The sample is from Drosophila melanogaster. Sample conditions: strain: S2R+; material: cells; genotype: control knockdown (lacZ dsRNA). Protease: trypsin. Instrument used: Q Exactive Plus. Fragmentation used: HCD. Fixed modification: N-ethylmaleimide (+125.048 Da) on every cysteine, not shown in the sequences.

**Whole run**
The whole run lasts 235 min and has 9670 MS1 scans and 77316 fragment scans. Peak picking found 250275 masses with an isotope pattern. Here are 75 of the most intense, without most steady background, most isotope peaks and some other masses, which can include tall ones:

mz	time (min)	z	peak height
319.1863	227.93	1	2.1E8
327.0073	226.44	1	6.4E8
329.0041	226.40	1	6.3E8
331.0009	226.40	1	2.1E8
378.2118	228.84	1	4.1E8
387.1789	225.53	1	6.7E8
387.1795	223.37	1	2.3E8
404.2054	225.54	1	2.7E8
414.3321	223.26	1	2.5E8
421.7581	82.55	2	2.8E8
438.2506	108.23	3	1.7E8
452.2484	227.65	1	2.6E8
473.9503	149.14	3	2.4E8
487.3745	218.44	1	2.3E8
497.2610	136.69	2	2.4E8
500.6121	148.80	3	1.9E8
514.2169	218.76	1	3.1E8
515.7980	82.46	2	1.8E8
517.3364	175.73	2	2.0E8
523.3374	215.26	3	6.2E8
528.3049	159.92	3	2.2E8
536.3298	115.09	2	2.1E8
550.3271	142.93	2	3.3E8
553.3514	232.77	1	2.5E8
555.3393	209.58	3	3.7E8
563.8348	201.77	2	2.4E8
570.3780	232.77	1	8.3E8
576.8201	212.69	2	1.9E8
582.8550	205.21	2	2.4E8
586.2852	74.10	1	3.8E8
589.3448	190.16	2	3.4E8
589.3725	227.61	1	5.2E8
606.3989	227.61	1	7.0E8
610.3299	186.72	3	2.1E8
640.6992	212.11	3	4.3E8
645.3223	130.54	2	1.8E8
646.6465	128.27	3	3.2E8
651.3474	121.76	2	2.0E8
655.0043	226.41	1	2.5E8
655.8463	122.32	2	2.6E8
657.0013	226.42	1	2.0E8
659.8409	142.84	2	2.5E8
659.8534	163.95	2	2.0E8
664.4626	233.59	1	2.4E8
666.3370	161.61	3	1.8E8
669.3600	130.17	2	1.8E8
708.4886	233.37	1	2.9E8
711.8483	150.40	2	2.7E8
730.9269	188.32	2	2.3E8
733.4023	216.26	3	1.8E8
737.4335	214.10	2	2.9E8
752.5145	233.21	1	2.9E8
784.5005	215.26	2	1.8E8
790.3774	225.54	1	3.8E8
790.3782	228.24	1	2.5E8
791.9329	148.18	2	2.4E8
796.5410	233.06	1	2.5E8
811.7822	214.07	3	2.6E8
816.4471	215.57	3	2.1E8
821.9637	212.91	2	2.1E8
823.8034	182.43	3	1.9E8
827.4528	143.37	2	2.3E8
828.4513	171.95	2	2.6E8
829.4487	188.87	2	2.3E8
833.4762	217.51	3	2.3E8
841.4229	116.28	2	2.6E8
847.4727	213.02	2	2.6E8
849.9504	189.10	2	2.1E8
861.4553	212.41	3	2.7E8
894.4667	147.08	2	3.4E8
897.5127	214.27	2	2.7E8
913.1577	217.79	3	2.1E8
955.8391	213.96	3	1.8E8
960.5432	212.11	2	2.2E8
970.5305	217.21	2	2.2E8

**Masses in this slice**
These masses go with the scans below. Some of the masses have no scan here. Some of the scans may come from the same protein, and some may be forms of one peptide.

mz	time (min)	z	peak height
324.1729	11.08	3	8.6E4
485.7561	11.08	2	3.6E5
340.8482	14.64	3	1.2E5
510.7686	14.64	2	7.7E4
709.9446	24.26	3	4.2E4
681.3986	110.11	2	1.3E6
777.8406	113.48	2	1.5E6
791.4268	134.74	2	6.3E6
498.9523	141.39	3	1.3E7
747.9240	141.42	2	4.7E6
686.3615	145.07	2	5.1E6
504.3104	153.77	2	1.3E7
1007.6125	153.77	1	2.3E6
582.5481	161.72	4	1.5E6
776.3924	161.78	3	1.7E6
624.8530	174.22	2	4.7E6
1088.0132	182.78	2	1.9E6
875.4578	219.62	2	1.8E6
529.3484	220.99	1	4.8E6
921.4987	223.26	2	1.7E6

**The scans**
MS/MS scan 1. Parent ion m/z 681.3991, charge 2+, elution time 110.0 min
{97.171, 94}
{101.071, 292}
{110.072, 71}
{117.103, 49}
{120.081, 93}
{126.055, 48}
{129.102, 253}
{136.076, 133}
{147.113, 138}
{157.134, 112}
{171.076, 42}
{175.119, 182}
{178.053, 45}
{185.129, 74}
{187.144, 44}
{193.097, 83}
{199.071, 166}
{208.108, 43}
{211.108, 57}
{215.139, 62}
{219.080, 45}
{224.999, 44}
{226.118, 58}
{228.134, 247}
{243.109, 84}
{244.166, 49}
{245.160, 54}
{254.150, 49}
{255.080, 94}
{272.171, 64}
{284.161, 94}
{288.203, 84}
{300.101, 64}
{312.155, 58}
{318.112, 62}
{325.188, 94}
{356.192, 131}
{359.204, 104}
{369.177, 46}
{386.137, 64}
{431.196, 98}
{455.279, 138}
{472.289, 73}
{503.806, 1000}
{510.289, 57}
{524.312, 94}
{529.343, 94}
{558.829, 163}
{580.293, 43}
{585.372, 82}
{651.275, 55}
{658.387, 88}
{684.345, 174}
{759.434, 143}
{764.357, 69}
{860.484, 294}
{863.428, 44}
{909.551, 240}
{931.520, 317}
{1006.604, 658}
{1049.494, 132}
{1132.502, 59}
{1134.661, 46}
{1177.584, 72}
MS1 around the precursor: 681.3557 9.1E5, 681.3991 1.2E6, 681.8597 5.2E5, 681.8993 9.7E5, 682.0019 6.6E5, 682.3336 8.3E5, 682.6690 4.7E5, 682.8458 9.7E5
Best match: INQPPQVIISPR [99%]
Ion assignments:
{97.171, 94} (?)
{101.071, 292} (imm(Q))
{110.072, 71} (?)
{117.103, 49} (?)
{120.081, 93} (?)
{126.055, 48} (?)
{129.102, 253} (?)
{136.076, 133} (?)
{147.113, 138} (?)
{157.134, 112} (?)
{171.076, 42} (?)
{175.119, 182} (y1+)
{178.053, 45} (?)
{185.129, 74} (?)
{187.144, 44} (?)
{193.097, 83} (?)
{199.071, 166} (?)
{208.108, 43} (?)
{211.108, 57} (b2-NH3+)
{215.139, 62} (?)
{219.080, 45} (?)
{224.999, 44} (?)
{226.118, 58} (int QP)
{228.134, 247} (b2+)
{243.109, 84} (int NQ)
{244.166, 49} (?)
{245.160, 54} (?)
{254.150, 49} (?)
{255.080, 94} (?)
{272.171, 64} (y2+)
{284.161, 94} (?)
{288.203, 84} (?)
{300.101, 64} (?)
{312.155, 58} (?)
{318.112, 62} (?)
{325.188, 94} (int PQV)
{356.192, 131} (b3+)
{359.204, 104} (y3+)
{369.177, 46} (?)
{386.137, 64} (?)
{431.196, 98} (?)
{455.279, 138} (y8++)
{472.289, 73} (y4+)
{503.806, 1000} (y9++)
{510.289, 57} (?)
{524.312, 94} (?)
{529.343, 94} (?)
{558.829, 163} (y10-H2O++)
{580.293, 43} (?)
{585.372, 82} (y5+)
{651.275, 55} (?)
{658.387, 88} (?)
{684.345, 174} (?)
{759.434, 143} (?)
{764.357, 69} (?)
{860.484, 294} (?)
{863.428, 44} (?)
{909.551, 240} (y8+)
{931.520, 317} (?)
{1006.604, 658} (y9+)
{1049.494, 132} (?)
{1132.502, 59} (?)
{1134.661, 46} (y10+)
{1177.584, 72} (?)

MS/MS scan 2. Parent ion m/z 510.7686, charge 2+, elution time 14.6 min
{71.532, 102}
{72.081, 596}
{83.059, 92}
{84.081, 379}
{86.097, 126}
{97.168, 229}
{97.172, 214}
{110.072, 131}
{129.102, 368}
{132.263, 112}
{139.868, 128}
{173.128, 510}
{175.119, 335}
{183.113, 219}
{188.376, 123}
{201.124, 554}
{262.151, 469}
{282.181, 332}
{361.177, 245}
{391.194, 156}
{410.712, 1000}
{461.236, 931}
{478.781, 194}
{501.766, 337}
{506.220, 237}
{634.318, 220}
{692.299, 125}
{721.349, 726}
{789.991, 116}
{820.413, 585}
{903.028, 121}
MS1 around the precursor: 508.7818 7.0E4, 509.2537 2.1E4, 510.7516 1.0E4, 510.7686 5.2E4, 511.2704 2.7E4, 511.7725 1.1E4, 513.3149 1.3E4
Best match: VTVSKDESR [99%]
Ion assignments:
{71.532, 102} (?)
{72.081, 596} (imm(V))
{83.059, 92} (?)
{84.081, 379} (imm(K-NH3))
{86.097, 126} (?)
{97.168, 229} (?)
{97.172, 214} (?)
{110.072, 131} (?)
{129.102, 368} (?)
{132.263, 112} (?)
{139.868, 128} (?)
{173.128, 510} (a2+)
{175.119, 335} (y1+)
{183.113, 219} (b2-H2O+)
{188.376, 123} (?)
{201.124, 554} (b2+)
{262.151, 469} (y2+)
{282.181, 332} (b3-H2O+)
{361.177, 245} (y6++)
{391.194, 156} (y3+)
{410.712, 1000} (y7++)
{461.236, 931} (y8++)
{478.781, 194} (?)
{501.766, 337} (parent-H2O++)
{506.220, 237} (y4+)
{634.318, 220} (y5+)
{692.299, 125} (?)
{721.349, 726} (y6+)
{789.991, 116} (?)
{820.413, 585} (y7+)
{903.028, 121} (?)

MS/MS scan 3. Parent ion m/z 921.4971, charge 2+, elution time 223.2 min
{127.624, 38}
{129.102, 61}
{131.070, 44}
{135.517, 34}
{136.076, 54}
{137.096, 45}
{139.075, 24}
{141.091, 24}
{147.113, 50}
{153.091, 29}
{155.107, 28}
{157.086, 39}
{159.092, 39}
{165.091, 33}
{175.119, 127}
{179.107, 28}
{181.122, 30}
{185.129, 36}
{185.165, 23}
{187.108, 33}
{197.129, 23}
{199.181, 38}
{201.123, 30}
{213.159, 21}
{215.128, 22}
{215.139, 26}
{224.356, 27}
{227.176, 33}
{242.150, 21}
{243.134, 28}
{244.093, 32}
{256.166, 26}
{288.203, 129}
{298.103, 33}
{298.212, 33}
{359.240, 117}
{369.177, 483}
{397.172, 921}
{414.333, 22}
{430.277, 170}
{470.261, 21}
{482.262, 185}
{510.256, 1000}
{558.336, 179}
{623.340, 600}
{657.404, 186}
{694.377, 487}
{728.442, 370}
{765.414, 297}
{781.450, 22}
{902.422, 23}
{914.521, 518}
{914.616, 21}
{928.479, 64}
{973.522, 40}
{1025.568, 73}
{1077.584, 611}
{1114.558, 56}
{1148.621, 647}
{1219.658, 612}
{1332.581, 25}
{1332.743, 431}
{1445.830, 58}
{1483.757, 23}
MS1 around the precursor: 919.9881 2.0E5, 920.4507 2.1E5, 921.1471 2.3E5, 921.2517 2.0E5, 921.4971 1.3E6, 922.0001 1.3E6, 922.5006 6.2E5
Best match: (-17.03)-QADVILAAYWAVQAALR [99%]
Ion assignments:
{127.624, 38} (?)
{129.102, 61} (?)
{131.070, 44} (?)
{135.517, 34} (?)
{136.076, 54} (imm(Y))
{137.096, 45} (?)
{139.075, 24} (?)
{141.091, 24} (?)
{147.113, 50} (?)
{153.091, 29} (?)
{155.107, 28} (?)
{157.086, 39} (?)
{159.092, 39} (imm(W))
{165.091, 33} (?)
{175.119, 127} (y1+)
{179.107, 28} (?)
{181.122, 30} (?)
{185.129, 36} (int LA)
{185.165, 23} (int VI-CO)
{187.108, 33} (?)
{197.129, 23} (?)
{199.181, 38} (int IL-CO)
{201.123, 30} (?)
{213.159, 21} (int VI)
{215.128, 22} (?)
{215.139, 26} (?)
{224.356, 27} (?)
{227.176, 33} (int IL)
{242.150, 21} (?)
{243.134, 28} (?)
{244.093, 32} (?)
{256.166, 26} (int LAA)
{288.203, 129} (y2+)
{298.103, 33} (b3+)
{298.212, 33} (int ILA)
{359.240, 117} (y3+)
{369.177, 483} (a4+)
{397.172, 921} (b4+)
{414.333, 22} (?)
{430.277, 170} (y4+)
{470.261, 21} (?)
{482.262, 185} (a5+)
{510.256, 1000} (b5+)
{558.336, 179} (y5+)
{623.340, 600} (b6+)
{657.404, 186} (y6+)
{694.377, 487} (b7+)
{728.442, 370} (y7+)
{765.414, 297} (b8+)
{781.450, 22} (?)
{902.422, 23} (?)
{914.521, 518} (y8+)
{914.616, 21} (?)
{928.479, 64} (b9+)
{973.522, 40} (?)
{1025.568, 73} (?)
{1077.584, 611} (y9+)
{1114.558, 56} (b10+)
{1148.621, 647} (y10+)
{1219.658, 612} (y11+)
{1332.581, 25} (?)
{1332.743, 431} (y12+)
{1445.830, 58} (y13+)
{1483.757, 23} (b14+)

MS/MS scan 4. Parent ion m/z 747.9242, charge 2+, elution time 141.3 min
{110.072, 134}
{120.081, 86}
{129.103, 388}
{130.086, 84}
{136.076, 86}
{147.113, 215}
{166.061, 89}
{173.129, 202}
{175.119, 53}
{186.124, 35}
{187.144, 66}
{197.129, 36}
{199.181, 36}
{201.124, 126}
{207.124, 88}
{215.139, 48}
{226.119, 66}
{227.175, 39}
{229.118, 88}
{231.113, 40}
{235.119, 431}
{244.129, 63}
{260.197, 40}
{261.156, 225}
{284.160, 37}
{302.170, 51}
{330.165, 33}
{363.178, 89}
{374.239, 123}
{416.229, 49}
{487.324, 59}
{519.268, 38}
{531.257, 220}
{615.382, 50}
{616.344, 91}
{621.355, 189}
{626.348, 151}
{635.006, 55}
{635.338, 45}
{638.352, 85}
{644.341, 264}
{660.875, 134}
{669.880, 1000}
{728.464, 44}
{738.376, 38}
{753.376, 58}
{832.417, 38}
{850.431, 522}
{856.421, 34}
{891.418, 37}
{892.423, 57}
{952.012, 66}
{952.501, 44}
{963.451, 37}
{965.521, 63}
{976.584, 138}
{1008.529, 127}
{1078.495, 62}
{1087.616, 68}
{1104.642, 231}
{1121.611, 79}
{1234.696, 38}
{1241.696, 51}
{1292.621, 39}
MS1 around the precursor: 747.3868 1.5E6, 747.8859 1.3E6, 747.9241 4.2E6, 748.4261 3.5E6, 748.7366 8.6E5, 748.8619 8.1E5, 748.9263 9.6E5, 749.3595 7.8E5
Best match: GVPHQTFLQILNK [99%]
Ion assignments:
{110.072, 134} (imm(H))
{120.081, 86} (imm(F))
{129.103, 388} (a2+)
{130.086, 84} (y1-NH3+)
{136.076, 86} (?)
{147.113, 215} (y1+)
{166.061, 89} (?)
{173.129, 202} (?)
{175.119, 53} (?)
{186.124, 35} (?)
{187.144, 66} (?)
{197.129, 36} (int VP)
{199.181, 36} (int IL-CO)
{201.124, 126} (?)
{207.124, 88} (int PH-CO)
{215.139, 48} (?)
{226.119, 66} (?)
{227.175, 39} (int IL)
{229.118, 88} (?)
{231.113, 40} (?)
{235.119, 431} (int PH)
{244.129, 63} (y2-NH3+)
{260.197, 40} (?)
{261.156, 225} (y2+)
{284.160, 37} (?)
{302.170, 51} (?)
{330.165, 33} (?)
{363.178, 89} (int PHQ)
{374.239, 123} (y3+)
{416.229, 49} (?)
{487.324, 59} (y4+)
{519.268, 38} (b5+)
{531.257, 220} (?)
{615.382, 50} (y5+)
{616.344, 91} (?)
{621.355, 189} (y10++)
{626.348, 151} (?)
{635.006, 55} (?)
{635.338, 45} (?)
{638.352, 85} (?)
{644.341, 264} (?)
{660.875, 134} (y11-H2O++)
{669.880, 1000} (y11++)
{728.464, 44} (y6+)
{738.376, 38} (?)
{753.376, 58} (?)
{832.417, 38} (?)
{850.431, 522} (?)
{856.421, 34} (?)
{891.418, 37} (?)
{892.423, 57} (?)
{952.012, 66} (?)
{952.501, 44} (?)
{963.451, 37} (?)
{965.521, 63} (?)
{976.584, 138} (y8+)
{1008.529, 127} (b9+)
{1078.495, 62} (?)
{1087.616, 68} (y9-NH3+)
{1104.642, 231} (y9+)
{1121.611, 79} (b10+)
{1234.696, 38} (b11+)
{1241.696, 51} (y10+)
{1292.621, 39} (?)

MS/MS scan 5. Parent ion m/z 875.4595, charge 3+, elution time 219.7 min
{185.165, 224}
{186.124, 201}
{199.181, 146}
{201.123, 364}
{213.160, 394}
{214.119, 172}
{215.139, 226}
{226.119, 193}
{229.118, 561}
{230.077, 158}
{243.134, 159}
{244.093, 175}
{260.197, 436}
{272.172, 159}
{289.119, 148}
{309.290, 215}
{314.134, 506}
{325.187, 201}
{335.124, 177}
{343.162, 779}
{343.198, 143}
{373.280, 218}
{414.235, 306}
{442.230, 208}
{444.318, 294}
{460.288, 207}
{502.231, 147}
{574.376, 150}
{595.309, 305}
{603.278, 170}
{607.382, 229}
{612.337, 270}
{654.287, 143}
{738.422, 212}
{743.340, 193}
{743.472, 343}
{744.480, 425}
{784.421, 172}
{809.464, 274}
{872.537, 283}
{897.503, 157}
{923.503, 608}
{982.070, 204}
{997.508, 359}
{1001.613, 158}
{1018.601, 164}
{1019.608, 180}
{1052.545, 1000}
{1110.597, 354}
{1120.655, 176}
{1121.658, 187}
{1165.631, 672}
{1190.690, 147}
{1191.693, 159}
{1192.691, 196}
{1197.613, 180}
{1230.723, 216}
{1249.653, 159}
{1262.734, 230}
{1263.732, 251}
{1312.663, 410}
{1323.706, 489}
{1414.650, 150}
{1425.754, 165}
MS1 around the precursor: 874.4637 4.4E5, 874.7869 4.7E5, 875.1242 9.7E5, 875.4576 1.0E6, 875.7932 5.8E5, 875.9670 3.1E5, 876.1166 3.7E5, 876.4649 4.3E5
Best match: VENVGLTAINDALM(+15.99)IENAMYAILK isolated at M+2 [99%]
Ion assignments:
{185.165, 224} (?)
{186.124, 201} (int NV-CO)
{199.181, 146} (?)
{201.123, 364} (a2+)
{213.160, 394} (?)
{214.119, 172} (int NV)
{215.139, 226} (int LT)
{226.119, 193} (?)
{229.118, 561} (b2+)
{230.077, 158} (int ND)
{243.134, 159} (int IE)
{244.093, 175} (int EN)
{260.197, 436} (y2+)
{272.172, 159} (?)
{289.119, 148} (?)
{309.290, 215} (?)
{314.134, 506} (?)
{325.187, 201} (?)
{335.124, 177} (?)
{343.162, 779} (b3+)
{343.198, 143} (int GLTA)
{373.280, 218} (y3+)
{414.235, 306} (a4+)
{442.230, 208} (b4+)
{444.318, 294} (y4+)
{460.288, 207} (?)
{502.231, 147} (?)
{574.376, 150} (?)
{595.309, 305} (b6-NH3+)
{603.278, 170} (?)
{607.382, 229} (y5+)
{612.337, 270} (b6+)
{654.287, 143} (?)
{738.422, 212} (y6+)
{743.340, 193} (?)
{743.472, 343} (?)
{744.480, 425} (?)
{784.421, 172} (b8+)
{809.464, 274} (y7+)
{872.537, 283} (?)
{897.503, 157} (b9+)
{923.503, 608} (y8+)
{982.070, 204} (?)
{997.508, 359} (y18-NH3++)
{1001.613, 158} (?)
{1018.601, 164} (?)
{1019.608, 180} (?)
{1052.545, 1000} (y9+)
{1110.597, 354} (?)
{1120.655, 176} (?)
{1121.658, 187} (?)
{1165.631, 672} (y10+)
{1190.690, 147} (?)
{1191.693, 159} (?)
{1192.691, 196} (?)
{1197.613, 180} (b12+)
{1230.723, 216} (?)
{1249.653, 159} (?)
{1262.734, 230} (?)
{1263.732, 251} (?)
{1312.663, 410} (y11+)
{1323.706, 489} (?)
{1414.650, 150} (?)
{1425.754, 165} (y12+)

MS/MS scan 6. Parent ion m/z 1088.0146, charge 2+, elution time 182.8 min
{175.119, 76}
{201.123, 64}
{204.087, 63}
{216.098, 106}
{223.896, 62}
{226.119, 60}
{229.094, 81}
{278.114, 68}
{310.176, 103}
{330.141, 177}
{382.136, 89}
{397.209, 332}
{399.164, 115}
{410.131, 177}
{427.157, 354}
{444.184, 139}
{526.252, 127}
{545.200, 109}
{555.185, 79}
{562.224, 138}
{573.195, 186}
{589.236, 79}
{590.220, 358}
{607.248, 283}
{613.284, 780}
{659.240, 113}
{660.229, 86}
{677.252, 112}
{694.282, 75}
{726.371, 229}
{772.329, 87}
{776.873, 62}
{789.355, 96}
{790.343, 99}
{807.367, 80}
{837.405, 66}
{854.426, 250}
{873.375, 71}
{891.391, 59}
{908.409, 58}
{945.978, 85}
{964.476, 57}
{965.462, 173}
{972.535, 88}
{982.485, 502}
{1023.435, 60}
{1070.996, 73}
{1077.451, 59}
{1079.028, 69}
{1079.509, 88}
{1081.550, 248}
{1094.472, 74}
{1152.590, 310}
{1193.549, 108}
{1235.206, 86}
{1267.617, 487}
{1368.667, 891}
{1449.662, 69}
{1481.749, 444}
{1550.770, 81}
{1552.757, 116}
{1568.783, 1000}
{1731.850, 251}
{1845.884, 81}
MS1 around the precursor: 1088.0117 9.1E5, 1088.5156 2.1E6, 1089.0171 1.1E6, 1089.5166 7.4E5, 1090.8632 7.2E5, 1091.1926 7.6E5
Best match: SGANNYSLTDAVQQISESYK [99%]
Ion assignments:
{175.119, 76} (?)
{201.123, 64} (int SL)
{204.087, 63} (?)
{216.098, 106} (b3+)
{223.896, 62} (?)
{226.119, 60} (?)
{229.094, 81} (int NN)
{278.114, 68} (int NY)
{310.176, 103} (y2+)
{330.141, 177} (b4+)
{382.136, 89} (?)
{397.209, 332} (y3+)
{399.164, 115} (?)
{410.131, 177} (?)
{427.157, 354} (b5-NH3+)
{444.184, 139} (b5+)
{526.252, 127} (y4+)
{545.200, 109} (?)
{555.185, 79} (?)
{562.224, 138} (?)
{573.195, 186} (?)
{589.236, 79} (b6-H2O+)
{590.220, 358} (b6-NH3+)
{607.248, 283} (b6+)
{613.284, 780} (y5+)
{659.240, 113} (?)
{660.229, 86} (?)
{677.252, 112} (b7-NH3+)
{694.282, 75} (b7+)
{726.371, 229} (y6+)
{772.329, 87} (?)
{776.873, 62} (?)
{789.355, 96} (b8-H2O+)
{790.343, 99} (b8-NH3+)
{807.367, 80} (b8+)
{837.405, 66} (y7-NH3+)
{854.426, 250} (y7+)
{873.375, 71} (?)
{891.391, 59} (b9-NH3+)
{908.409, 58} (b9+)
{945.978, 85} (?)
{964.476, 57} (y8-H2O+)
{965.462, 173} (y8-NH3+)
{972.535, 88} (?)
{982.485, 502} (y8+)
{1023.435, 60} (b10+)
{1070.996, 73} (?)
{1077.451, 59} (b11-NH3+)
{1079.028, 69} (?)
{1079.509, 88} (parent-NH3++)
{1081.550, 248} (y9+)
{1094.472, 74} (b11+)
{1152.590, 310} (y10+)
{1193.549, 108} (b12+)
{1235.206, 86} (?)
{1267.617, 487} (y11+)
{1368.667, 891} (y12+)
{1449.662, 69} (b14+)
{1481.749, 444} (y13+)
{1550.770, 81} (y14-H2O+)
{1552.757, 116} (?)
{1568.783, 1000} (y14+)
{1731.850, 251} (y15+)
{1845.884, 81} (y16+)

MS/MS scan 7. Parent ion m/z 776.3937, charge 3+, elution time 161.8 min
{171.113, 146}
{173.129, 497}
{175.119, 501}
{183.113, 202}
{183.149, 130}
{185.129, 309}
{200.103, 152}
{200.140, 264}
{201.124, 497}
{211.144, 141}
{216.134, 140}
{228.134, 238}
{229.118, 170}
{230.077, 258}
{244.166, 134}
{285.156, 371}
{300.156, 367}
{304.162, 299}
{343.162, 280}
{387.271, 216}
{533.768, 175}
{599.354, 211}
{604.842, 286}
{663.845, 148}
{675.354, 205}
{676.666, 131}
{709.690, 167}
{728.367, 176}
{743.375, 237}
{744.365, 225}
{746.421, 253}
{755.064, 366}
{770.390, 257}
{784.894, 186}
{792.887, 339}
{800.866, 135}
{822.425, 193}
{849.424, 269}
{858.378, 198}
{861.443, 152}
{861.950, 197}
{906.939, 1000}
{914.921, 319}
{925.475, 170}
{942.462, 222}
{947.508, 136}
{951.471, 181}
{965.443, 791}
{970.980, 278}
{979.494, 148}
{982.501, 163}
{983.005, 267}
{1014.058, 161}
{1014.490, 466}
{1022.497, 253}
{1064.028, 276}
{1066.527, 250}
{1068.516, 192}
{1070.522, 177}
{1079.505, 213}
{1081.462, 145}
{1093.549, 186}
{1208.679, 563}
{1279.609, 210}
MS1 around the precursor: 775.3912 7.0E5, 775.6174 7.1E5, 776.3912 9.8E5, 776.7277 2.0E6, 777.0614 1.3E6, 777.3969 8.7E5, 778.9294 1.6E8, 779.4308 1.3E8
Against scan 2, this peptide measures about 1306.64 Da heavier. The peaks in common include that scan's b2+ and y1+. Moved by the same mass, divided by the ion's charge: scan 2's y6++ to 1014.490 (y17++ here), y7++ to 1064.028 (y18++ here).
Best match: VTVSKDESRDFM(+15.99)AVFPDLVR [99%]
Ion assignments:
{171.113, 146} (?)
{173.129, 497} (a2+)
{175.119, 501} (y1+)
{183.113, 202} (b2-H2O+)
{183.149, 130} (?)
{185.129, 309} (?)
{200.103, 152} (?)
{200.140, 264} (?)
{201.124, 497} (b2+)
{211.144, 141} (?)
{216.134, 140} (?)
{228.134, 238} (?)
{229.118, 170} (?)
{230.077, 258} (?)
{244.166, 134} (?)
{285.156, 371} (?)
{300.156, 367} (?)
{304.162, 299} (?)
{343.162, 280} (?)
{387.271, 216} (y3+)
{533.768, 175} (?)
{599.354, 211} (y5+)
{604.842, 286} (?)
{663.845, 148} (?)
{675.354, 205} (?)
{676.666, 131} (y17+++)
{709.690, 167} (y18+++)
{728.367, 176} (?)
{743.375, 237} (y19+++)
{744.365, 225} (?)
{746.421, 253} (y6+)
{755.064, 366} (parent-CH4SO+++)
{770.390, 257} (parent-H2O+++)
{784.894, 186} (y13++)
{792.887, 339} (?)
{800.866, 135} (?)
{822.425, 193} (?)
{849.424, 269} (y14++)
{858.378, 198} (?)
{861.443, 152} (?)
{861.950, 197} (?)
{906.939, 1000} (y15++)
{914.921, 319} (?)
{925.475, 170} (?)
{942.462, 222} (?)
{947.508, 136} (?)
{951.471, 181} (?)
{965.443, 791} (?)
{970.980, 278} (y16++)
{979.494, 148} (?)
{982.501, 163} (y17-CH4SO++)
{983.005, 267} (y17-CH4SO++ isotope)
{1014.058, 161} (?)
{1014.490, 466} (y17++)
{1022.497, 253} (?)
{1064.028, 276} (y18++)
{1066.527, 250} (?)
{1068.516, 192} (b19-NH3++)
{1070.522, 177} (?)
{1079.505, 213} (?)
{1081.462, 145} (?)
{1093.549, 186} (?)
{1208.679, 563} (?)
{1279.609, 210} (?)

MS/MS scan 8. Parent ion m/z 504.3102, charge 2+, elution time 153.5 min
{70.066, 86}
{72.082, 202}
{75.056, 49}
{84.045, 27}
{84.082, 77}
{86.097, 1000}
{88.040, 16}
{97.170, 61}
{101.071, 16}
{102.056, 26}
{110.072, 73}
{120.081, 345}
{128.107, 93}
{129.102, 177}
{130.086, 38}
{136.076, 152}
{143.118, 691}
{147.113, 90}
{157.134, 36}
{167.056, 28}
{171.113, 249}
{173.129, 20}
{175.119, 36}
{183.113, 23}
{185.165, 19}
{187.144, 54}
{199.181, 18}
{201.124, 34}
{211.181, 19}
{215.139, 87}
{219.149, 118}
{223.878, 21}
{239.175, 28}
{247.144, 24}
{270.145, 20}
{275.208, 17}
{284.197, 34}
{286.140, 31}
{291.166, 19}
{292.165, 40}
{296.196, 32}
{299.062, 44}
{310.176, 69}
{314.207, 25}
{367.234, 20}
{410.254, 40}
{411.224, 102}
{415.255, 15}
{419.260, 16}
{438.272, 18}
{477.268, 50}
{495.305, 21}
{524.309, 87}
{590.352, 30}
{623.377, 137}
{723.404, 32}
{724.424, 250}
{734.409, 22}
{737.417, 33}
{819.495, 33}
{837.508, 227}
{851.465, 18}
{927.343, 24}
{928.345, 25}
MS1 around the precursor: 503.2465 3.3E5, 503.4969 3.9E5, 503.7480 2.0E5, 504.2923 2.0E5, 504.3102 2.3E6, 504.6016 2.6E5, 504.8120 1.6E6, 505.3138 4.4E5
Best match: GILTVLTYK [99%]
Ion assignments:
{70.066, 86} (?)
{72.082, 202} (imm(V))
{75.056, 49} (?)
{84.045, 27} (?)
{84.082, 77} (imm(K-NH3))
{86.097, 1000} (imm(L/I))
{88.040, 16} (?)
{97.170, 61} (?)
{101.071, 16} (?)
{102.056, 26} (?)
{110.072, 73} (?)
{120.081, 345} (?)
{128.107, 93} (?)
{129.102, 177} (y1-H2O+)
{130.086, 38} (y1-NH3+)
{136.076, 152} (imm(Y))
{143.118, 691} (a2+)
{147.113, 90} (y1+)
{157.134, 36} (?)
{167.056, 28} (?)
{171.113, 249} (b2+)
{173.129, 20} (int TV-CO)
{175.119, 36} (?)
{183.113, 23} (int TV-H2O)
{185.165, 19} (?)
{187.144, 54} (int LT-CO)
{199.181, 18} (?)
{201.124, 34} (int TV)
{211.181, 19} (?)
{215.139, 87} (int LT)
{219.149, 118} (?)
{223.878, 21} (?)
{239.175, 28} (?)
{247.144, 24} (?)
{270.145, 20} (?)
{275.208, 17} (?)
{284.197, 34} (b3+)
{286.140, 31} (?)
{291.166, 19} (?)
{292.165, 40} (y2-H2O+)
{296.196, 32} (int LTV-H2O)
{299.062, 44} (?)
{310.176, 69} (y2+)
{314.207, 25} (int LTV)
{367.234, 20} (b4-H2O+)
{410.254, 40} (y7-H2O++)
{411.224, 102} (y3+)
{415.255, 15} (int TVLT)
{419.260, 16} (y7++)
{438.272, 18} (?)
{477.268, 50} (int VLTY)
{495.305, 21} (parent-H2O++)
{524.309, 87} (y4+)
{590.352, 30} (?)
{623.377, 137} (y5+)
{723.404, 32} (?)
{724.424, 250} (y6+)
{734.409, 22} (?)
{737.417, 33} (?)
{819.495, 33} (y7-H2O+)
{837.508, 227} (y7+)
{851.465, 18} (?)
{927.343, 24} (?)
{928.345, 25} (?)

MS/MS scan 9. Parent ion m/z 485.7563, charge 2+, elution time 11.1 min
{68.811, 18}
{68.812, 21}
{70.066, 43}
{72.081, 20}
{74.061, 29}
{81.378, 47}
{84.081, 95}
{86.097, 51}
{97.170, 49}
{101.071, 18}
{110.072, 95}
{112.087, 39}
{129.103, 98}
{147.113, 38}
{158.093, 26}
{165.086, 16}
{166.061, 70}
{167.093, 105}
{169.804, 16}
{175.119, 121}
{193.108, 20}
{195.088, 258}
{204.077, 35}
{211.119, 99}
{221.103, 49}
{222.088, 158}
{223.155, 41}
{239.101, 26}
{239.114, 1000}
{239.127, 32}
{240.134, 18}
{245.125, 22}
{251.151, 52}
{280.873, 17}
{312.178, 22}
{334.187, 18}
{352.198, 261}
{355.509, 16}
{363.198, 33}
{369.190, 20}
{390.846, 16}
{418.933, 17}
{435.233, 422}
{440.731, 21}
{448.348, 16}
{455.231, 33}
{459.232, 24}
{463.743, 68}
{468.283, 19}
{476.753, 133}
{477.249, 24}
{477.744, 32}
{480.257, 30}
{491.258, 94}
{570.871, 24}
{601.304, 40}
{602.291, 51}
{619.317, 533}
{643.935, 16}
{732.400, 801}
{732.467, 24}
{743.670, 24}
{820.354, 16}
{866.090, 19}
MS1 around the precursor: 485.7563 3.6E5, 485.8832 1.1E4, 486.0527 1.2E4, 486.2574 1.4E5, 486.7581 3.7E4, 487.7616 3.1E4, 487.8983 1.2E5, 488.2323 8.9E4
Best match: THIQQTSR [99%]
Ion assignments:
{68.811, 18} (?)
{68.812, 21} (?)
{70.066, 43} (?)
{72.081, 20} (?)
{74.061, 29} (a1+)
{81.378, 47} (?)
{84.081, 95} (?)
{86.097, 51} (imm(L/I))
{97.170, 49} (?)
{101.071, 18} (imm(Q))
{110.072, 95} (imm(H))
{112.087, 39} (imm(R-NH3))
{129.103, 98} (?)
{147.113, 38} (?)
{158.093, 26} (y1-NH3+)
{165.086, 16} (?)
{166.061, 70} (?)
{167.093, 105} (?)
{169.804, 16} (?)
{175.119, 121} (y1+)
{193.108, 20} (?)
{195.088, 258} (?)
{204.077, 35} (?)
{211.119, 99} (a2+)
{221.103, 49} (b2-H2O+)
{222.088, 158} (?)
{223.155, 41} (int HI-CO)
{239.101, 26} (?)
{239.114, 1000} (b2+)
{239.127, 32} (?)
{240.134, 18} (?)
{245.125, 22} (y2-NH3+)
{251.151, 52} (int HI)
{280.873, 17} (?)
{312.178, 22} (?)
{334.187, 18} (b3-H2O+)
{352.198, 261} (b3+)
{355.509, 16} (?)
{363.198, 33} (y3+)
{369.190, 20} (?)
{390.846, 16} (?)
{418.933, 17} (?)
{435.233, 422} (y7++)
{440.731, 21} (?)
{448.348, 16} (?)
{455.231, 33} (?)
{459.232, 24} (?)
{463.743, 68} (?)
{468.283, 19} (?)
{476.753, 133} (parent-H2O++)
{477.249, 24} (parent-NH3++)
{477.744, 32} (?)
{480.257, 30} (b4+)
{491.258, 94} (y4+)
{570.871, 24} (?)
{601.304, 40} (y5-H2O+)
{602.291, 51} (y5-NH3+)
{619.317, 533} (y5+)
{643.935, 16} (?)
{732.400, 801} (y6+)
{732.467, 24} (?)
{743.670, 24} (?)
{820.354, 16} (?)
{866.090, 19} (?)

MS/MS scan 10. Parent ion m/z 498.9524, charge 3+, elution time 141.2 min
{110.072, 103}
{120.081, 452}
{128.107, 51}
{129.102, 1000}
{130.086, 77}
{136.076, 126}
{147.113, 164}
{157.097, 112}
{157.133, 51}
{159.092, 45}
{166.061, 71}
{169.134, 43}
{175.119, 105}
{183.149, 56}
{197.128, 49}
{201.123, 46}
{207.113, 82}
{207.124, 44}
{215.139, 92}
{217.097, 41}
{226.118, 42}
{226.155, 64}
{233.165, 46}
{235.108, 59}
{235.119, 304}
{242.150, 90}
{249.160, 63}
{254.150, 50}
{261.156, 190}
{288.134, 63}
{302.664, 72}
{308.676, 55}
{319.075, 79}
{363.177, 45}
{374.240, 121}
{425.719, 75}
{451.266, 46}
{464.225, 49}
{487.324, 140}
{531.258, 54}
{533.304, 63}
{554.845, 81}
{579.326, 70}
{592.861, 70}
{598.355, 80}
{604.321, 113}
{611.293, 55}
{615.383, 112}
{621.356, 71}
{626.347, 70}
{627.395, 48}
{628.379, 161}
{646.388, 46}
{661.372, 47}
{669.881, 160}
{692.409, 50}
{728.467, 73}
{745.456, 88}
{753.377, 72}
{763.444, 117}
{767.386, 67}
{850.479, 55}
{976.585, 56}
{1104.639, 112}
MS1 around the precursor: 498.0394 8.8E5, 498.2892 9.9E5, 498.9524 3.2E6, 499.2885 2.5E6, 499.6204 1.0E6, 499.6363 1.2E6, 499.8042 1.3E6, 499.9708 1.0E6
Same neutral mass as scan 4, at another charge and at about the same time. Recurring here: that scan's y3+, y4+, y5+, y6+, y8+, y9+, y10++ and y11++.
Best match: GVPHQTFLQILNK [99%]
Ion assignments:
{110.072, 103} (imm(H))
{120.081, 452} (imm(F))
{128.107, 51} (?)
{129.102, 1000} (a2+)
{130.086, 77} (y1-NH3+)
{136.076, 126} (?)
{147.113, 164} (y1+)
{157.097, 112} (b2+)
{157.133, 51} (?)
{159.092, 45} (?)
{166.061, 71} (?)
{169.134, 43} (int VP-CO)
{175.119, 105} (?)
{183.149, 56} (?)
{197.128, 49} (int VP)
{201.123, 46} (?)
{207.113, 82} (?)
{207.124, 44} (int PH-CO)
{215.139, 92} (?)
{217.097, 41} (?)
{226.118, 42} (?)
{226.155, 64} (a3+)
{233.165, 46} (?)
{235.108, 59} (?)
{235.119, 304} (int PH)
{242.150, 90} (int LQ)
{249.160, 63} (?)
{254.150, 50} (b3+)
{261.156, 190} (y2+)
{288.134, 63} (?)
{302.664, 72} (?)
{308.676, 55} (?)
{319.075, 79} (?)
{363.177, 45} (int PHQ)
{374.240, 121} (y3+)
{425.719, 75} (?)
{451.266, 46} (?)
{464.225, 49} (int PHQT)
{487.324, 140} (y4+)
{531.258, 54} (?)
{533.304, 63} (?)
{554.845, 81} (?)
{579.326, 70} (?)
{592.861, 70} (?)
{598.355, 80} (y5-NH3+)
{604.321, 113} (?)
{611.293, 55} (int PHQTF)
{615.383, 112} (y5+)
{621.356, 71} (y10++)
{626.347, 70} (?)
{627.395, 48} (?)
{628.379, 161} (?)
{646.388, 46} (?)
{661.372, 47} (y11-NH3++)
{669.881, 160} (y11++)
{692.409, 50} (?)
{728.467, 73} (y6+)
{745.456, 88} (?)
{753.377, 72} (?)
{763.444, 117} (?)
{767.386, 67} (b7+)
{850.479, 55} (?)
{976.585, 56} (y8+)
{1104.639, 112} (y9+)

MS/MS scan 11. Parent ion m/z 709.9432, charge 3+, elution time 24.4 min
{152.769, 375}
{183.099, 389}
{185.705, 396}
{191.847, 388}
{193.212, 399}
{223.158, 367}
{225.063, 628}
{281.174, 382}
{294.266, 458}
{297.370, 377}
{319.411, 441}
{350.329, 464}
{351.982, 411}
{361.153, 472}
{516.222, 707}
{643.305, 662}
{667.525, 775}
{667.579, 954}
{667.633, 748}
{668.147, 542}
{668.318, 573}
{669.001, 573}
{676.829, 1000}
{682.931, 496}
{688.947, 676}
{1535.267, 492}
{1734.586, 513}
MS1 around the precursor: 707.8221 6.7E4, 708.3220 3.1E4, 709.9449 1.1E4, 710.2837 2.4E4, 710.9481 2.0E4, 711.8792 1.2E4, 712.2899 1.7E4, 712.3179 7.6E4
Best match: no reliable match

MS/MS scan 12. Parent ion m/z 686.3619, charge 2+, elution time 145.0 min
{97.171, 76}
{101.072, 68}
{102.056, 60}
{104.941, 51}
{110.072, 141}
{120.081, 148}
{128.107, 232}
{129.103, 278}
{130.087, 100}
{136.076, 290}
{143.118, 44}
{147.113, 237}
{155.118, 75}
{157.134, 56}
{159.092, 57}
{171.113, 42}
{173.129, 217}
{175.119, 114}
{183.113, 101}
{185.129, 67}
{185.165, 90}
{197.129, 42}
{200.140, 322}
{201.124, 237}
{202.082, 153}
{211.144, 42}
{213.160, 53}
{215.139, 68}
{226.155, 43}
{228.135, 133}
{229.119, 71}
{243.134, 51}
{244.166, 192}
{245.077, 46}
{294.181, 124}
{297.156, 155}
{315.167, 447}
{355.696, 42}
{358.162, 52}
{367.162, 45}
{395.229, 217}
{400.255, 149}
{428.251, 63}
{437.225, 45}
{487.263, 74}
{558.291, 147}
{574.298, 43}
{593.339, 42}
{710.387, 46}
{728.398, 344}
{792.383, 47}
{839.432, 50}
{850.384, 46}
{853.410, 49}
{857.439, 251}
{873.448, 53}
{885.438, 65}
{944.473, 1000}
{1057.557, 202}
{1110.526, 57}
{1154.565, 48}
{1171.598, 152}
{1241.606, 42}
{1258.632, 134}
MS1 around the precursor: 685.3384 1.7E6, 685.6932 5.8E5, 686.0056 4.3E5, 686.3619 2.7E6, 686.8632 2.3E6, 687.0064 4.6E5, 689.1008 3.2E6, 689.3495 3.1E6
Best match: LSNLSEGLYTFK [99%]
Ion assignments:
{97.171, 76} (?)
{101.072, 68} (?)
{102.056, 60} (imm(E))
{104.941, 51} (?)
{110.072, 141} (?)
{120.081, 148} (imm(F))
{128.107, 232} (?)
{129.103, 278} (y1-H2O+)
{130.087, 100} (y1-NH3+)
{136.076, 290} (imm(Y))
{143.118, 44} (int GL-CO)
{147.113, 237} (y1+)
{155.118, 75} (?)
{157.134, 56} (?)
{159.092, 57} (?)
{171.113, 42} (int GL)
{173.129, 217} (a2+)
{175.119, 114} (?)
{183.113, 101} (b2-H2O+)
{185.129, 67} (?)
{185.165, 90} (?)
{197.129, 42} (?)
{200.140, 322} (int NL-CO)
{201.124, 237} (b2+)
{202.082, 153} (int SN)
{211.144, 42} (?)
{213.160, 53} (?)
{215.139, 68} (?)
{226.155, 43} (?)
{228.135, 133} (int NL)
{229.119, 71} (?)
{243.134, 51} (?)
{244.166, 192} (?)
{245.077, 46} (?)
{294.181, 124} (y2+)
{297.156, 155} (b3-H2O+)
{315.167, 447} (b3+)
{355.696, 42} (y6-H2O++)
{358.162, 52} (?)
{367.162, 45} (?)
{395.229, 217} (y3+)
{400.255, 149} (a4+)
{428.251, 63} (b4+)
{437.225, 45} (?)
{487.263, 74} (?)
{558.291, 147} (y4+)
{574.298, 43} (?)
{593.339, 42} (?)
{710.387, 46} (y6-H2O+)
{728.398, 344} (y6+)
{792.383, 47} (?)
{839.432, 50} (y7-H2O+)
{850.384, 46} (?)
{853.410, 49} (?)
{857.439, 251} (y7+)
{873.448, 53} (?)
{885.438, 65} (?)
{944.473, 1000} (y8+)
{1057.557, 202} (y9+)
{1110.526, 57} (?)
{1154.565, 48} (y10-NH3+)
{1171.598, 152} (y10+)
{1241.606, 42} (y11-NH3+)
{1258.632, 134} (y11+)

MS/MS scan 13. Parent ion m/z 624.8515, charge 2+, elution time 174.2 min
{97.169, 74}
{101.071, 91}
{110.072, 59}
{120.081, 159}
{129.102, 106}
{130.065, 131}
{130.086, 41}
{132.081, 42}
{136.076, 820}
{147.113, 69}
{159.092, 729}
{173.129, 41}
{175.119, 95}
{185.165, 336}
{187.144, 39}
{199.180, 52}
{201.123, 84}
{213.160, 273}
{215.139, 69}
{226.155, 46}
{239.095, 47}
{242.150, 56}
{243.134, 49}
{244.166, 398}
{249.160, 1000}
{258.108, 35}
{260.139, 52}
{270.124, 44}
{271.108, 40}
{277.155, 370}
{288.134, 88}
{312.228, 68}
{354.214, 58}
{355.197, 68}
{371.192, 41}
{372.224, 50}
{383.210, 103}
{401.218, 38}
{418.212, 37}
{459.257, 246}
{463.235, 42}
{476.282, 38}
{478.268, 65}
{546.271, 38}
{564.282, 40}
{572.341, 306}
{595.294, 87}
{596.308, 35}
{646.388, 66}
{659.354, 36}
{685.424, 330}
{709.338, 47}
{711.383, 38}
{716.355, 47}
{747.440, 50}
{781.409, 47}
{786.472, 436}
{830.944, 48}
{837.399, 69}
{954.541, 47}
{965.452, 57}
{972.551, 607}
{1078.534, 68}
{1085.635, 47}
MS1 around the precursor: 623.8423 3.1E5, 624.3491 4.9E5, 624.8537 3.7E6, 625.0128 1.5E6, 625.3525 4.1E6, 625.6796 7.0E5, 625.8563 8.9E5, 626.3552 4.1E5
Best match: YLWTLISQPK [99%]
Ion assignments:
{97.169, 74} (?)
{101.071, 91} (imm(Q))
{110.072, 59} (?)
{120.081, 159} (?)
{129.102, 106} (y1-H2O+)
{130.065, 131} (?)
{130.086, 41} (y1-NH3+)
{132.081, 42} (?)
{136.076, 820} (imm(Y))
{147.113, 69} (y1+)
{159.092, 729} (imm(W))
{173.129, 41} (int IS-CO)
{175.119, 95} (?)
{185.165, 336} (?)
{187.144, 39} (int TL-CO)
{199.180, 52} (?)
{201.123, 84} (int IS)
{213.160, 273} (?)
{215.139, 69} (int TL)
{226.155, 46} (y2-H2O+)
{239.095, 47} (?)
{242.150, 56} (?)
{243.134, 49} (?)
{244.166, 398} (y2+)
{249.160, 1000} (a2+)
{258.108, 35} (?)
{260.139, 52} (int WT-CO)
{270.124, 44} (int WT-H2O)
{271.108, 40} (?)
{277.155, 370} (b2+)
{288.134, 88} (int WT)
{312.228, 68} (?)
{354.214, 58} (y3-H2O+)
{355.197, 68} (y3-NH3+)
{371.192, 41} (?)
{372.224, 50} (y3+)
{383.210, 103} (int LWT-H2O)
{401.218, 38} (int LWT)
{418.212, 37} (?)
{459.257, 246} (y4+)
{463.235, 42} (b3+)
{476.282, 38} (?)
{478.268, 65} (y8-NH3++)
{546.271, 38} (b4-H2O+)
{564.282, 40} (b4+)
{572.341, 306} (y5+)
{595.294, 87} (?)
{596.308, 35} (?)
{646.388, 66} (?)
{659.354, 36} (b5-H2O+)
{685.424, 330} (y6+)
{709.338, 47} (?)
{711.383, 38} (?)
{716.355, 47} (?)
{747.440, 50} (?)
{781.409, 47} (?)
{786.472, 436} (y7+)
{830.944, 48} (?)
{837.399, 69} (?)
{954.541, 47} (y8-H2O+)
{965.452, 57} (?)
{972.551, 607} (y8+)
{1078.534, 68} (?)
{1085.635, 47} (y9+)

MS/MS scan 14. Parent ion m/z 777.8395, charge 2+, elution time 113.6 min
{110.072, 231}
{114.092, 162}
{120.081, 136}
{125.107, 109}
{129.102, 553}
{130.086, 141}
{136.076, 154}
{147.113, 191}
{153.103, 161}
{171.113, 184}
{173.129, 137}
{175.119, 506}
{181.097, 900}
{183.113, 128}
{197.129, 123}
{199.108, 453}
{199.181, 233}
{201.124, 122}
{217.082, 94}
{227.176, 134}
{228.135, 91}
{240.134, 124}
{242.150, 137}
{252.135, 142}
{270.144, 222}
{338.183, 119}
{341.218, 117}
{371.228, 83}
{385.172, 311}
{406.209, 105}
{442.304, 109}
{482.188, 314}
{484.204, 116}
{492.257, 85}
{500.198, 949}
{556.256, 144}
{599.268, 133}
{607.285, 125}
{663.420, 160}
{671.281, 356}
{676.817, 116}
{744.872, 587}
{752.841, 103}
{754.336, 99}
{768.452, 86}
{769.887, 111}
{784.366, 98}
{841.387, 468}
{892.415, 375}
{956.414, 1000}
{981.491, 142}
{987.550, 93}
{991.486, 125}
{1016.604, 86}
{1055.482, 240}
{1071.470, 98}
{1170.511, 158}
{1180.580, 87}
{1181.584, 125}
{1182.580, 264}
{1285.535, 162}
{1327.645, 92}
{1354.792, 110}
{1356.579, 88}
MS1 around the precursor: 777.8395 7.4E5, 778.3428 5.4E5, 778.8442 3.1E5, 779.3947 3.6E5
Best match: no reliable match

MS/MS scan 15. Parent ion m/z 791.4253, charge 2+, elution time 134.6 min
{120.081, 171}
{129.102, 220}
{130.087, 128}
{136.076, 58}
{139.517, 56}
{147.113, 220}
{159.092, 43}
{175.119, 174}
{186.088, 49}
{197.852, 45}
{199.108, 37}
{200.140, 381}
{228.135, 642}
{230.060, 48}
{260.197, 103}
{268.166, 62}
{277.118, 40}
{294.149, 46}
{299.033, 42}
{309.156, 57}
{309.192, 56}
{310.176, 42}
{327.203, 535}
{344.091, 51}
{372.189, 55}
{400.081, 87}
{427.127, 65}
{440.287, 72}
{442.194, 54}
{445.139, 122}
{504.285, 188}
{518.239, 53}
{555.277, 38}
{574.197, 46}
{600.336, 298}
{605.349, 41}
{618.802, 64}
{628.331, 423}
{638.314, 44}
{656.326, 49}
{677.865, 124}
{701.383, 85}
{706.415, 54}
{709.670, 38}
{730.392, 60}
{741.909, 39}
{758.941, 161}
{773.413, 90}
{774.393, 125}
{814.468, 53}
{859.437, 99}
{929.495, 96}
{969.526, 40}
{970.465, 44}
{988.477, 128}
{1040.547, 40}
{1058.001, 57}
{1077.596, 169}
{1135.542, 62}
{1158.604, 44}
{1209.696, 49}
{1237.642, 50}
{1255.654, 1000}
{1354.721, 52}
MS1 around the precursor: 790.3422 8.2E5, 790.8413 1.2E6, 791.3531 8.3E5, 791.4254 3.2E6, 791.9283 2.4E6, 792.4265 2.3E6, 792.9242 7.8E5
Best match: NLVPTQDLTPENIK [99%]
Ion assignments:
{120.081, 171} (?)
{129.102, 220} (y1-H2O+)
{130.087, 128} (y1-NH3+)
{136.076, 58} (?)
{139.517, 56} (?)
{147.113, 220} (y1+)
{159.092, 43} (?)
{175.119, 174} (?)
{186.088, 49} (?)
{197.852, 45} (?)
{199.108, 37} (int PT)
{200.140, 381} (a2+)
{228.135, 642} (b2+)
{230.060, 48} (?)
{260.197, 103} (y2+)
{268.166, 62} (?)
{277.118, 40} (?)
{294.149, 46} (?)
{299.033, 42} (?)
{309.156, 57} (?)
{309.192, 56} (b3-H2O+)
{310.176, 42} (b3-NH3+)
{327.203, 535} (b3+)
{344.091, 51} (?)
{372.189, 55} (?)
{400.081, 87} (?)
{427.127, 65} (?)
{440.287, 72} (?)
{442.194, 54} (int PTQD)
{445.139, 122} (?)
{504.285, 188} (?)
{518.239, 53} (?)
{555.277, 38} (int PTQDL)
{574.197, 46} (?)
{600.336, 298} (y5+)
{605.349, 41} (?)
{618.802, 64} (?)
{628.331, 423} (y11++)
{638.314, 44} (?)
{656.326, 49} (int PTQDLT)
{677.865, 124} (y12++)
{701.383, 85} (y6+)
{706.415, 54} (?)
{709.670, 38} (?)
{730.392, 60} (?)
{741.909, 39} (?)
{758.941, 161} (?)
{773.413, 90} (?)
{774.393, 125} (?)
{814.468, 53} (y7+)
{859.437, 99} (?)
{929.495, 96} (y8+)
{969.526, 40} (?)
{970.465, 44} (?)
{988.477, 128} (?)
{1040.547, 40} (?)
{1058.001, 57} (?)
{1077.596, 169} (?)
{1135.542, 62} (?)
{1158.604, 44} (y10+)
{1209.696, 49} (?)
{1237.642, 50} (y11-H2O+)
{1255.654, 1000} (y11+)
{1354.721, 52} (y12+)

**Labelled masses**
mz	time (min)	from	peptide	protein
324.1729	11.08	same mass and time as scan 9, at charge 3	THIQQTSR	Fpps
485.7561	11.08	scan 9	THIQQTSR	Fpps
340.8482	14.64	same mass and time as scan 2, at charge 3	VTVSKDESR	Fpps
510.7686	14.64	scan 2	VTVSKDESR	Fpps
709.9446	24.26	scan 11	unknown	-
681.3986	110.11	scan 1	INQPPQVIISPR	FI19480p1 (Q9VSC9)
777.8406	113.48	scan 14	unknown	-
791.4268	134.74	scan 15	NLVPTQDLTPENIK	Fpps
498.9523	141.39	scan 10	GVPHQTFLQILNK	Fpps
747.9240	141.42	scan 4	GVPHQTFLQILNK	Fpps
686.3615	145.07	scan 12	LSNLSEGLYTFK	FI19480p1 (Q9VSC9)
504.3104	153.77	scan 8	GILTVLTYK	Fpps
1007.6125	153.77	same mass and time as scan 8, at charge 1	GILTVLTYK	Fpps
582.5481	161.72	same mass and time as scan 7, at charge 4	VTVSKDESRDFM(+15.99)AVFPDLVR	Fpps
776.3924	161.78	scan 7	VTVSKDESRDFM(+15.99)AVFPDLVR	Fpps
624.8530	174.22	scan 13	YLWTLISQPK	FI19480p1 (Q9VSC9)
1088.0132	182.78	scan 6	SGANNYSLTDAVQQISESYK	LD30448p (Q5U0Z2)
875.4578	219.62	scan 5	VENVGLTAINDALM(+15.99)IENAMYAILK isolated at M+2	Fpps
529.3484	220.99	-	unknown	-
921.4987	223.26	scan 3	(-17.03)-QADVILAAYWAVQAALR	LD30448p (Q5U0Z2)

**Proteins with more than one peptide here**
- Scans 1, 12 and 13: 3 peptides of FI19480p1 (Dmel\CG7565, Q9VSC9). These scans cover residues 365-374, 391-402 and 427-438 of its 1069 residues.
- Scans 2, 4, 5, 7, 8, 9, 10 and 15: 7 peptides of Farnesyl pyrophosphate synthase (Fpps, Q7KN61). These scans cover residues 77-96, 130-152, 190-213 and 393-413 of its 419 residues.
- Scans 3 and 6: 2 peptides of LD30448p (CG10576, Q5U0Z2). These scans cover residues 139-155 and 159-178 of its 391 residues.